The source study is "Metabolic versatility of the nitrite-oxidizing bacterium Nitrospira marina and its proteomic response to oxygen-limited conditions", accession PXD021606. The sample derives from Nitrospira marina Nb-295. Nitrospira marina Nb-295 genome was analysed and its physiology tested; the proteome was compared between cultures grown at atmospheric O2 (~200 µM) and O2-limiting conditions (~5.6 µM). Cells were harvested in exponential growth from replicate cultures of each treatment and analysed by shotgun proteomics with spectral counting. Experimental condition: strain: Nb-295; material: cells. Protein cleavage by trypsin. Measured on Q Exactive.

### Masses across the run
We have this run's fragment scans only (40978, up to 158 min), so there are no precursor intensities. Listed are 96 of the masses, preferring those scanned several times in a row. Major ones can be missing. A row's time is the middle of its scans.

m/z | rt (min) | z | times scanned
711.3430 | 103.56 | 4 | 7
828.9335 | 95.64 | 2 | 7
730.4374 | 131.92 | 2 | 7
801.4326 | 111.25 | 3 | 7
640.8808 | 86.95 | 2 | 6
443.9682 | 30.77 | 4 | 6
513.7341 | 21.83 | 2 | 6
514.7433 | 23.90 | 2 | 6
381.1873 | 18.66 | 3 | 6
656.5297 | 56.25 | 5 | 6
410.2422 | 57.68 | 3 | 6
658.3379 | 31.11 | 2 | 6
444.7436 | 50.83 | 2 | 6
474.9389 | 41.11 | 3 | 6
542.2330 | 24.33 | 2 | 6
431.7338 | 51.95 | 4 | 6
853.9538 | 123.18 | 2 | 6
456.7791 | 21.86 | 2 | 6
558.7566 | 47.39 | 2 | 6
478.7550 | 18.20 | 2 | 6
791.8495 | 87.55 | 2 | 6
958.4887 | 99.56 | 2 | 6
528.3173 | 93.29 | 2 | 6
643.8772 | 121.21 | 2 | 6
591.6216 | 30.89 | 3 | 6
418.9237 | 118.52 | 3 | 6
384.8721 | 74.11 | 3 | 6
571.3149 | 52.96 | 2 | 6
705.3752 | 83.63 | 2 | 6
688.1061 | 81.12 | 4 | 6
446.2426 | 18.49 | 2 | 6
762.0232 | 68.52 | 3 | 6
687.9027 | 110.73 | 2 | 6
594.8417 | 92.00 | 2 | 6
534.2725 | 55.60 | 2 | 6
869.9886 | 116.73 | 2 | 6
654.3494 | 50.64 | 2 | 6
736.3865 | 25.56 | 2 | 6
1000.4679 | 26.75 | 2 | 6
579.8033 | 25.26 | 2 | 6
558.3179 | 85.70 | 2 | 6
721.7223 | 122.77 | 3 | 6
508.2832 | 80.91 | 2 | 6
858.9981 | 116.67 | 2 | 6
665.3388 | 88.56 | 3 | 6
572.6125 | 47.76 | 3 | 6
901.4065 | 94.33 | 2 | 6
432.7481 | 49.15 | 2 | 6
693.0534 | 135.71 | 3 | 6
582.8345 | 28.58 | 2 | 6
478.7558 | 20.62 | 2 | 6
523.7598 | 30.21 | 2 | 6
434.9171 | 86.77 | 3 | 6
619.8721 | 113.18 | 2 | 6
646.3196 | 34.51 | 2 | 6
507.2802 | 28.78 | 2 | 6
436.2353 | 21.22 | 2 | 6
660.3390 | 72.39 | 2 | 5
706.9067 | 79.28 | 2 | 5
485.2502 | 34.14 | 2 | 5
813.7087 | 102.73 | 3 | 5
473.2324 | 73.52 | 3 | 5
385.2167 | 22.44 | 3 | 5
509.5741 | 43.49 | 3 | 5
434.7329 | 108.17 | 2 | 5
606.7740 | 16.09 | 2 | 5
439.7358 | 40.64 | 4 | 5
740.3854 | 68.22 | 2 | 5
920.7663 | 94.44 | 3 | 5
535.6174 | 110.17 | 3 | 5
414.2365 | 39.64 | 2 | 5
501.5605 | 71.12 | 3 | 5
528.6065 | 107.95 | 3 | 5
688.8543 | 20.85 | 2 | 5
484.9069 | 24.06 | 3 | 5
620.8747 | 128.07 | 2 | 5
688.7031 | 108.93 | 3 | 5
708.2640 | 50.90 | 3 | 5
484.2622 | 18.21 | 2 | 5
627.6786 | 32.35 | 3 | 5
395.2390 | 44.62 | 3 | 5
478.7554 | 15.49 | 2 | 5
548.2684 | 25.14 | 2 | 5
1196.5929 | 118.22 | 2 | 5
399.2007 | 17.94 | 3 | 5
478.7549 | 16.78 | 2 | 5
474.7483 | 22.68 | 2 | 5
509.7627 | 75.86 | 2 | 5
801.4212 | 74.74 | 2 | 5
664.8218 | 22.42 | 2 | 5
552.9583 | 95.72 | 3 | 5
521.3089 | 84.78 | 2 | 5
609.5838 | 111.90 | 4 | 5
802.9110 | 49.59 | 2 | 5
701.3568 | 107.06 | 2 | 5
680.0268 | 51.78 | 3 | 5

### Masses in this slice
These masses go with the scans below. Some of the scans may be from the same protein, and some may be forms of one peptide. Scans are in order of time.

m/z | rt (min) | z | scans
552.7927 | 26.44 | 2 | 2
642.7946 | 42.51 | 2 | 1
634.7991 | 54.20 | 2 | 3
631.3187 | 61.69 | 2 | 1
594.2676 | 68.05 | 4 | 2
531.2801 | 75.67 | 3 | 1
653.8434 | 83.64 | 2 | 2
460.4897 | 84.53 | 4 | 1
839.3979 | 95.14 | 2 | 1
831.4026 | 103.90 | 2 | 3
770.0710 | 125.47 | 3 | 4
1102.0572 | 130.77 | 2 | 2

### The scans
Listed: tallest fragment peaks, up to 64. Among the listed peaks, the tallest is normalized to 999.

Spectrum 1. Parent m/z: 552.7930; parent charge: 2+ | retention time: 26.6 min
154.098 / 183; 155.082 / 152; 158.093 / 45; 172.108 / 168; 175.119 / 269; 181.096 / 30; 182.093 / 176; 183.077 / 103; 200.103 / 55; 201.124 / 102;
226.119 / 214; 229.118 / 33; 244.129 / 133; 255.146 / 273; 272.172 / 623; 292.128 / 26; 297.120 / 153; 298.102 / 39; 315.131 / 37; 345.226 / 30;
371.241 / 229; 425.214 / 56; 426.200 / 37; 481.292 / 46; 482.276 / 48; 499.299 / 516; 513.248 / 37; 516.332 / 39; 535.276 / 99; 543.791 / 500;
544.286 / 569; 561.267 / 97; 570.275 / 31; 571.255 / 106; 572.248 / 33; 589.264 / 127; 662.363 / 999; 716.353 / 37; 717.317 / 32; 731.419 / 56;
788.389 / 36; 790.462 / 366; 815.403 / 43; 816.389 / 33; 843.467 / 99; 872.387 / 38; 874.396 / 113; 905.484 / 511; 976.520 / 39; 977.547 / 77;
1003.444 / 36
Suggested sequence: QADKYQVPR, high, 99%
From: a variant or close relative of Elongation factor G (fusA, A0A0K2G9I2, Nitrospira moscoviensis)
Interpreted peaks: 662.36 is y5, 272.17 is y2, 544.29 is prec-NH3++, 499.30 is y4, 905.48 is y7, 543.79 is prec-H2O++, 790.46 is y6, 255.15 is y2-NH3, 175.12 is y1, 371.24 is y3, 182.09 is b2-H2O, 172.11 is a2, 297.12 is b3-H2O, 244.13 is internal-DK, 589.26 is b5-NH3, 183.08 is b2-NH3, 425.21 is b4-H2O, 200.10 is b2, 482.28 is y4-NH3, 481.29 is y4-H2O, 158.09 is y1-NH3, 815.40 is b7-H2O, 976.52 is y8, 298.10 is b3-NH3, 315.13 is b3, 426.20 is b4-NH3, 816.39 is b7-NH3, 717.32 is b6-NH3, 292.13 is internal-YQ

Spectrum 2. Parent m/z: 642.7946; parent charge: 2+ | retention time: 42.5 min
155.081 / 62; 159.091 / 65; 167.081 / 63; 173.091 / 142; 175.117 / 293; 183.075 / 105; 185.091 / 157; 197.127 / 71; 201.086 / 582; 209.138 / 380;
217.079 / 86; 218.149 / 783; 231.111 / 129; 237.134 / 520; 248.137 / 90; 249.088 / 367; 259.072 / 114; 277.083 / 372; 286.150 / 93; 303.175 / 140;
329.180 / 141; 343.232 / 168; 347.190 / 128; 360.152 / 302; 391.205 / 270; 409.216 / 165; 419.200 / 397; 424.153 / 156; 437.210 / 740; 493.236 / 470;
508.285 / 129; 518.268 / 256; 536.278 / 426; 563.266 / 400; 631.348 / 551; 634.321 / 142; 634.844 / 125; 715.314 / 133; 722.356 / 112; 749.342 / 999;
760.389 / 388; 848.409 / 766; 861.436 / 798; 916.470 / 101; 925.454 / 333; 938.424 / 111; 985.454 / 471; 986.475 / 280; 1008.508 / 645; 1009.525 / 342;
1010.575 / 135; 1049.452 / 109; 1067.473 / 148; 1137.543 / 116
Suggested sequence: M[+15.9949]EFTETQINR, high, 99%
From: Molybdopterin-synthase adenylyltransferase (thiF, D8PE90, Nitrospira defluvii)
Interpreted peaks: 861.44 is y7, 1008.51 is y8, 631.35 is y5, 760.39 is y6, 277.08 is b2, 249.09 is a2, 360.15 is b3-CH4SO, 175.12 is y1, 424.15 is b3, 1137.54 is y9, 259.07 is b2-H2O

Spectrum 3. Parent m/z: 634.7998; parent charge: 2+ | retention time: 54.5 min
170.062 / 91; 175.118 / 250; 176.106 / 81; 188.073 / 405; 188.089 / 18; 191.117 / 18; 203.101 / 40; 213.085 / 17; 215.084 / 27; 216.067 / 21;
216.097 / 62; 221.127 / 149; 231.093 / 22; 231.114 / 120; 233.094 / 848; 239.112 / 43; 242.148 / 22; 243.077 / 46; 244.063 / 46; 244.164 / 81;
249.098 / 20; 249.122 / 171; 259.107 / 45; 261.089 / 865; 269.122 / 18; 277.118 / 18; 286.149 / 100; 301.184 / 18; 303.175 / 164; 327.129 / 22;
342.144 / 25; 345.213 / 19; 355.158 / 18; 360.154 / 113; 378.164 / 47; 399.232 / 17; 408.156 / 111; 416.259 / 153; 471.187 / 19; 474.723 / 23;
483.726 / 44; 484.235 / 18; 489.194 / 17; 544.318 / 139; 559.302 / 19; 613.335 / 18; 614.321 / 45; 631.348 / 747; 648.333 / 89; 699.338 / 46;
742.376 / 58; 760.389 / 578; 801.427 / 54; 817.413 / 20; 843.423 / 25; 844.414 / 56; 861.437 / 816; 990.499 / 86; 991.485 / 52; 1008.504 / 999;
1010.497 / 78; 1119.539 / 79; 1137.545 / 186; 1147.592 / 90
Against scan 2, this peptide measures about 15.99 Da lighter. Recurring here: that scan's y1, y5, y6, y7, y8 and y9. Moved by the same mass: scan 2's b2 to 261.09, b3 to 408.16.
Suggested sequence: MEFTETQINR, high, 99%
From: Molybdopterin-synthase adenylyltransferase (thiF, D8PE90, Nitrospira defluvii)
Interpreted peaks: 1008.50 is y8, 261.09 is b2, 233.09 is a2, 861.44 is y7, 631.35 is y5, 760.39 is y6, 175.12 is y1, 1137.55 is y9, 249.12 is internal-FT, 221.13 is internal-FT-CO, 360.15 is internal-EFT-H2O, 408.16 is b3, 990.50 is y8-H2O, 1119.54 is y9-H2O, 742.38 is y6-H2O, 844.41 is y7-NH3, 991.49 is y8-NH3, 378.16 is internal-EFT, 243.08 is b2-H2O, 259.11 is internal-EF-H2O, 614.32 is y5-NH3, 843.42 is y7-H2O, 242.15 is internal-QI, 277.12 is internal-EF, 613.34 is y5-H2O

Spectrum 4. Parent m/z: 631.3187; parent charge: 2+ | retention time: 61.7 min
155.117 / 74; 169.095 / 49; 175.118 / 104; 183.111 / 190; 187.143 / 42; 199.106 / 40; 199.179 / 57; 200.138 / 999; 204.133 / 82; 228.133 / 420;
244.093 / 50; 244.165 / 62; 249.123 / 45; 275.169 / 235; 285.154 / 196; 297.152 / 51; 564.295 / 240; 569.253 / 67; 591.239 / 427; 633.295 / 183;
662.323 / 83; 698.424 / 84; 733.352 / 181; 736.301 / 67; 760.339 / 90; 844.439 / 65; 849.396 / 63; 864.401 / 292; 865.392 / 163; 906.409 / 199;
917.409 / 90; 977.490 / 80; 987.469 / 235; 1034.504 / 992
Suggested sequence: NIGIMAHIDAGK with a sodium ion in place of a proton (+21.982 Da) (unlocalised), fairly high, 90%
From: Elongation factor G (fusA, A0A0K2G9I2, Nitrospira moscoviensis)
Interpreted peaks: 200.14 is a2, 1034.50 is y10, 228.13 is b2, 864.40 is y8, 275.17 is y3, 987.47 is b9, 285.15 is b3, 733.35 is y7, 662.32 is y6, 204.13 is y2, 977.49 is y9

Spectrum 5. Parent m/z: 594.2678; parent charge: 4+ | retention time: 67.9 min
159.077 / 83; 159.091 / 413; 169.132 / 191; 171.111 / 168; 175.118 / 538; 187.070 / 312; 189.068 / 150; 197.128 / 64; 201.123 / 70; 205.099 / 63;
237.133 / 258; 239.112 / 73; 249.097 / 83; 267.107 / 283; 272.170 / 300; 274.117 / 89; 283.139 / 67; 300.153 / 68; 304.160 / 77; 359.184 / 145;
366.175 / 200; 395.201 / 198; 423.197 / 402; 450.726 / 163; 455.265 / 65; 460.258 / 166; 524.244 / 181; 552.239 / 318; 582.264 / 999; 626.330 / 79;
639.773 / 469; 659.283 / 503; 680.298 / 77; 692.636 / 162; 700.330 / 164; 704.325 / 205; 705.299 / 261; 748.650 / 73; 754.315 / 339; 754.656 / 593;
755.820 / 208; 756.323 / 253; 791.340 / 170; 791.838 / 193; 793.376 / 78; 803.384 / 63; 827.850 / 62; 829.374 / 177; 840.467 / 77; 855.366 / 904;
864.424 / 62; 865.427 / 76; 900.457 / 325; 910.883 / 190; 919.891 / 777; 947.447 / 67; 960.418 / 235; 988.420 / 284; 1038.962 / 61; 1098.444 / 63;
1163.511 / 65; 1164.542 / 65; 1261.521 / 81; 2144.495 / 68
Suggested sequence: LGEVHEGAATMDWMEQERER, high, 99%
From: Elongation factor G (fusA, A0A0K2G9I2, Nitrospira moscoviensis)
Interpreted peaks: 582.26 is y8++, 855.37 is y14++, 919.89 is y15++, 754.66 is y19+++ isotope, 175.12 is y1, 659.28 is y16+++, 639.77 is y9++, 159.09 is imm(W), 423.20 is internal-GEVH, 754.32 is y19+++, 187.07 is internal-GE, 988.42 is y16++, 267.11 is internal-HE, 705.30 is y10++, 237.13 is internal-VH, 756.32 is y11++ isotope, 960.42 is y7-NH3, 755.82 is y11++, 704.33 is b7-H2O, 366.18 is internal-EVH, 791.84 is y12++ isotope, 910.88 is y15-H2O++, 829.37 is y6-NH3, 791.34 is y12++, 171.11 is b2, 460.26 is y3, 700.33 is y5-NH3, 359.18 is y5++, 249.10 is internal-HE-H2O, 159.08 is internal-GE-CO, 1261.52 is y9-NH3, 793.38 is b8, 304.16 is y2, 239.11 is internal-HE-CO, 300.15 is b3, 947.45 is b10-H2O, 1163.51 is y8, 864.42 is b9

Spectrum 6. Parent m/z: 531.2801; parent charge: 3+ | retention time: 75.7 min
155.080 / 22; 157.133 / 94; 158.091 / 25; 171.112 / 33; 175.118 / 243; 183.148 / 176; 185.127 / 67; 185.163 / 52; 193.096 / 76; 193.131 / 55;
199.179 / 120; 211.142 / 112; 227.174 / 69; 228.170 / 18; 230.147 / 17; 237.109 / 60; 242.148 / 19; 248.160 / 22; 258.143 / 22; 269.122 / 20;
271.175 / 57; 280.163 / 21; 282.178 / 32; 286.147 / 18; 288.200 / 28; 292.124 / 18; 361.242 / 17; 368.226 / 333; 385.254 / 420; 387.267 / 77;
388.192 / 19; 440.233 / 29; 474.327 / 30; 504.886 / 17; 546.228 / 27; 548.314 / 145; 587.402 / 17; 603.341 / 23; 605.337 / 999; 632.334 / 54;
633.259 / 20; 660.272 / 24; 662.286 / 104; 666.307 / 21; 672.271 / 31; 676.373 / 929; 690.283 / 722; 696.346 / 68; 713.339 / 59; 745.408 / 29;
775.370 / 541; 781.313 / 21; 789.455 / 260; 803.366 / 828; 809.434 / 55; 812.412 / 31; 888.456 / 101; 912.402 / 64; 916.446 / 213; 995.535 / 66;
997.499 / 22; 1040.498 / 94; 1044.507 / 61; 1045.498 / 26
Suggested sequence: ERMETGVIAGYPLR, high, 99%
From: Elongation factor G (fusA, A0A0K2G9I2, Nitrospira moscoviensis)
Interpreted peaks: 605.34 is y5, 676.37 is y6, 803.37 is b7, 775.37 is a7, 385.25 is y3, 368.23 is y3-NH3, 789.46 is y7, 175.12 is y1, 916.45 is b8, 183.15 is internal-PL-CO, 548.31 is y4, 211.14 is internal-PL, 888.46 is a8, 157.13 is internal-IA-CO, 185.13 is internal-IA, 1044.51 is b10, 271.18 is y2-NH3, 193.13 is y3++, 288.20 is y2, 546.23 is b4, 158.09 is y1-NH3, 258.14 is internal-TGV, 269.12 is b2-NH3, 242.15 is internal-IAG, 292.12 is internal-AGY, 286.15 is b2

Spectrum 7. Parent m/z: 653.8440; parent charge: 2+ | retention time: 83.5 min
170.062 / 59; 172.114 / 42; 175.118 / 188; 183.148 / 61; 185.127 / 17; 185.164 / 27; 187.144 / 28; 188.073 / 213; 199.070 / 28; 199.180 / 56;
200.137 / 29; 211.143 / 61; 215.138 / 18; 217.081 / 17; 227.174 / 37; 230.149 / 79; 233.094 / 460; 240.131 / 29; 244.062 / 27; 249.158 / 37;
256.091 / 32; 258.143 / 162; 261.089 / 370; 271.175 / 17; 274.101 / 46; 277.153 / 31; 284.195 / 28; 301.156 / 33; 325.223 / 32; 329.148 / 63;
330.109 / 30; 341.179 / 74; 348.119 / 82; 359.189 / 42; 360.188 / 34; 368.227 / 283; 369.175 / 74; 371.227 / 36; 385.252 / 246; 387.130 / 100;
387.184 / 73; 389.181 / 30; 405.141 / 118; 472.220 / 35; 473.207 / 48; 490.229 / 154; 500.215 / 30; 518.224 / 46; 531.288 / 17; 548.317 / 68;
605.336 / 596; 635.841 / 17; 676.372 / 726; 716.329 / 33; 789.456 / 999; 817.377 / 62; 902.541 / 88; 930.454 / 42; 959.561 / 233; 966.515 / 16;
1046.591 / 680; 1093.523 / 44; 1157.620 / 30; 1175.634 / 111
Against scan 6, the neutral mass is about 285.15 Da lighter. The peaks in common include scan 6's y1, y3, y4, y5, y6 and y7. Shifted by that mass: scan 6's b4 to 261.09 (b2 here), b7 to 518.22 (b5 here).
Suggested sequence: METGVIAGYPLR, high, 99%
From: Elongation factor G (fusA, A0A0K2G9I2, Nitrospira moscoviensis)
Interpreted peaks: 789.46 is y7, 676.37 is y6, 1046.59 is y10, 605.34 is y5, 233.09 is a2, 261.09 is b2, 368.23 is y3-NH3, 385.25 is y3, 175.12 is y1, 258.14 is internal-TGV, 490.23 is a5, 1175.63 is y11, 387.18 is internal-ETGV, 548.32 is y4, 183.15 is internal-PL-CO, 211.14 is internal-PL, 518.22 is b5, 371.23 is internal-TGVI, 1157.62 is y11-H2O, 389.18 is internal-AGYP, 500.22 is b5-H2O, 240.13 is internal-TGV-H2O, 284.20 is internal-VIA, 185.13 is internal-IA, 531.29 is y4-NH3, 271.18 is y2-NH3

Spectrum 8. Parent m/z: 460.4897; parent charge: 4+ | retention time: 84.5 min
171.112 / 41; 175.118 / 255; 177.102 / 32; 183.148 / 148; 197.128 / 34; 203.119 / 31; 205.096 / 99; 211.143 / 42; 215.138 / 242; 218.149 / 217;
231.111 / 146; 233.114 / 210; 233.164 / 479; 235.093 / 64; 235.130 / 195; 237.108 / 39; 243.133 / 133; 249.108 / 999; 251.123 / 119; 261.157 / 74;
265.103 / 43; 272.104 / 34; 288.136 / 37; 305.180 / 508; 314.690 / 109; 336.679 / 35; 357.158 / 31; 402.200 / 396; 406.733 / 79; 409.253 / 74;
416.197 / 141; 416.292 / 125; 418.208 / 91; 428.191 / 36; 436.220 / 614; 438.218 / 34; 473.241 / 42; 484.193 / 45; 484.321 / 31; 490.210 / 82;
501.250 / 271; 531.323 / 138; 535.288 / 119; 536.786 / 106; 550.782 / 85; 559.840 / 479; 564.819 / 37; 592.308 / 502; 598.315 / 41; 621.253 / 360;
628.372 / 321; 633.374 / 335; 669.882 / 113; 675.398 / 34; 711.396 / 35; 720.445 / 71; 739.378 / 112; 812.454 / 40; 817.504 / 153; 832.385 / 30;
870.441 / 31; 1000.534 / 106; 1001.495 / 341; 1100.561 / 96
Suggested sequence: MGGTHHPLLGVFGVMSAK, high, 99%
From: Uncharacterized protein (NIDE0901, D8PBQ6, Nitrospira defluvii)
Interpreted peaks: 436.22 is y4, 305.18 is y3, 592.31 is y6, 621.25 is b6, 1001.50 is b10, 501.25 is b10++, 218.15 is y2, 416.20 is b8++, 535.29 is y5, 739.38 is y7, 1100.56 is b11, 418.21 is y4-H2O, 550.78 is b11++, 484.19 is b5, 288.14 is internal-GVM

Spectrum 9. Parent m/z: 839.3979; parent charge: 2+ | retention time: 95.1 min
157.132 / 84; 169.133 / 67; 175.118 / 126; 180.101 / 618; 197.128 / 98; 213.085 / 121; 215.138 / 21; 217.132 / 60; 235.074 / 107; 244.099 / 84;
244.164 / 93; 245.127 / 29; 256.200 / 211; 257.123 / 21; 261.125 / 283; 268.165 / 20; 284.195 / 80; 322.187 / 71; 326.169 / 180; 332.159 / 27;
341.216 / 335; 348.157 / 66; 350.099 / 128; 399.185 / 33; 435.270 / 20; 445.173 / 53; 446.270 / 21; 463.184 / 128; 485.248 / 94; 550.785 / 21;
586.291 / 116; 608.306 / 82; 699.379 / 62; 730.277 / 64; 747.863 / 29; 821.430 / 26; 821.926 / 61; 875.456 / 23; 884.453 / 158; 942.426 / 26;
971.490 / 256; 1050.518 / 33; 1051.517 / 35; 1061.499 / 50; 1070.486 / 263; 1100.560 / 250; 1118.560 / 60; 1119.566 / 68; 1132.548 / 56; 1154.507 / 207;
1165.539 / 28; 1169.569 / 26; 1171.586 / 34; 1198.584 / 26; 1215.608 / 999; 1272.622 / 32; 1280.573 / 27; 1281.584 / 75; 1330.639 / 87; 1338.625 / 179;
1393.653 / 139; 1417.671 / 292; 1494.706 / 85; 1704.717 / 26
Suggested sequence: unassigned

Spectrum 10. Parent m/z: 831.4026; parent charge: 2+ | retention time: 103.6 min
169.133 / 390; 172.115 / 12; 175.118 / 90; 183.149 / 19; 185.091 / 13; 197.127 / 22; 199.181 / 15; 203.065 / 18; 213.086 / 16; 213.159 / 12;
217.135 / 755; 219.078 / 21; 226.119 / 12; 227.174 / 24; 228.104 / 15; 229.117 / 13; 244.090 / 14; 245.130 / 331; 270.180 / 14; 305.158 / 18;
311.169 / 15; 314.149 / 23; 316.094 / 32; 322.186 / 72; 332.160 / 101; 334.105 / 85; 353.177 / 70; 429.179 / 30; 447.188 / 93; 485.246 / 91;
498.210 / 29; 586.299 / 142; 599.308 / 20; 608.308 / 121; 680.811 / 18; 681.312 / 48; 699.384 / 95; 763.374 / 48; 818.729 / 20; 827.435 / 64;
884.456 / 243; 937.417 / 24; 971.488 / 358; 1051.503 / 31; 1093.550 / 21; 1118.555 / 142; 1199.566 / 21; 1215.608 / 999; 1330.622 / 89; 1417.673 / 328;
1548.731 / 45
Suggested sequence: no confident match

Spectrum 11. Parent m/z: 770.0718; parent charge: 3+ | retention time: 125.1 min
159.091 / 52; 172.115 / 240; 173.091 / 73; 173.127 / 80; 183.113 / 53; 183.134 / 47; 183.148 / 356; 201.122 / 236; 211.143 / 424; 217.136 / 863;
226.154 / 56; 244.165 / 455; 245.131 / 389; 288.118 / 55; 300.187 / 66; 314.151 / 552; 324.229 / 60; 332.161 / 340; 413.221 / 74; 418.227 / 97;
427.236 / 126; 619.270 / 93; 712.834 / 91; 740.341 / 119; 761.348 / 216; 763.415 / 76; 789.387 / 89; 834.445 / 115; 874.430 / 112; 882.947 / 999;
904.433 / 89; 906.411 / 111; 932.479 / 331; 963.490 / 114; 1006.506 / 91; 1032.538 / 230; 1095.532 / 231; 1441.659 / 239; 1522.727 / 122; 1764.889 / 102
Suggested sequence: MLSIVPLLNGGGLFETGAGGSAPK and a sodium ion in place of a proton (+21.982 Da), position not fixed by the fragments, low, 40%
From: Isocitrate dehydrogenase [NADP] (idh, A0A0K2G8E9, Nitrospira moscoviensis), if the peptide is right
Interpreted peaks: 882.95 is y19++, 217.14 is a2, 314.15 is b3-H2O, 244.17 is y2, 211.14 is internal-PL, 245.13 is b2, 183.15 is internal-PL-CO, 332.16 is b3, 932.48 is y20++, 1441.66 is y16, 201.12 is internal-LS, 1032.54 is y22++, 427.24 is b4-H2O, 874.43 is y19-NH3++, 1764.89 is y19, 173.13 is internal-LS-CO, 324.23 is internal-PLL, 226.15 is y2-H2O, 183.11 is internal-LS-H2O

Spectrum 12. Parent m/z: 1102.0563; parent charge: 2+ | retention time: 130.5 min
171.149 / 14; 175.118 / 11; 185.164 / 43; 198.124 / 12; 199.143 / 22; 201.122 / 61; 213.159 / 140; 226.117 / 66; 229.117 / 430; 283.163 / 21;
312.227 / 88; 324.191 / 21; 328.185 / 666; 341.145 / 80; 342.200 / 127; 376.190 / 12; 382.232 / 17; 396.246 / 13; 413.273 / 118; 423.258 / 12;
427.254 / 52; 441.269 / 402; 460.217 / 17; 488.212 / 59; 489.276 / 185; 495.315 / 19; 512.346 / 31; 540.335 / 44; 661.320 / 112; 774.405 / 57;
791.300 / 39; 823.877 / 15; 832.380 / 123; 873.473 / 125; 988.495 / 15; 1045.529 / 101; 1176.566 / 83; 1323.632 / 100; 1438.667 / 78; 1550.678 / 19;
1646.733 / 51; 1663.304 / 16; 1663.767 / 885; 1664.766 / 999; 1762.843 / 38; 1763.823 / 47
Suggested sequence: VEVLVPQEFM[+15.9949]GDVIGNLN[+0.9840]GR, low, 55% / VEVLVPQEFM[+15.9949]GDVIGN[+0.9840]LNGR, very low, 25%
Too few site-determining ions to place the modification firmly.
From: Elongation factor G (fusA, A0A0K2G9I2, Nitrospira moscoviensis)
Interpreted peaks (top candidate): 1664.77 is y15 isotope, 1663.77 is y15, 328.19 is b3, 229.12 is b2, 441.27 is b4, 213.16 is internal-VL, 342.20 is internal-EVL, 832.38 is y15++, 413.27 is a4, 312.23 is internal-VLV, 1438.67 is y13, 226.12 is internal-PQ, 201.12 is a2, 1646.73 is y15-NH3, 540.34 is b5, 185.16 is internal-VL-CO, 1762.84 is y16, 324.19 is internal-EVL-H2O, 823.88 is y15-NH3++, 423.26 is b4-H2O, 198.12 is internal-PQ-CO, 175.12 is y1

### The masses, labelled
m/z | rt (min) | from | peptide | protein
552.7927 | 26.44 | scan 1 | QADKYQVPR | a variant or close relative of fusA
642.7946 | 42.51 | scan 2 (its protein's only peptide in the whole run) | M[+15.9949]EFTETQINR | thiF (rests on one peptide)
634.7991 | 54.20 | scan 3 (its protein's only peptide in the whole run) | MEFTETQINR | thiF (rests on one peptide)
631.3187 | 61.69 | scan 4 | NIGIMAHIDAGK with a sodium ion in place of a proton (+21.982 Da) (unlocalised) | fusA
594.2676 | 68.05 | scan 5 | LGEVHEGAATMDWMEQERER | fusA
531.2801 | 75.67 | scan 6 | ERMETGVIAGYPLR | fusA
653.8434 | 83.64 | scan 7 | METGVIAGYPLR | fusA
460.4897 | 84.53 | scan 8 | MGGTHHPLLGVFGVMSAK | Uncharacterized protein (D8PBQ6)
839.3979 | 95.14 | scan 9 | unlabelled | -
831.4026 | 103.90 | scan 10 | unlabelled | -
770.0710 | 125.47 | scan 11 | MLSIVPLLNGGGLFETGAGGSAPK and a sodium ion in place of a proton (+21.982 Da), position not fixed by the fragments (only a guess) | idh, if the peptide is right
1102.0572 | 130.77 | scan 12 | VEVLVPQEFM[+15.9949]GDVIGNLN[+0.9840]GR (site uncertain) | fusA

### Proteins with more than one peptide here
- Scans 1, 4, 5, 6, 7 and 12: 6 peptides of Elongation factor G (fusA, A0A0K2G9I2, Nitrospira moscoviensis) or of its close relatives.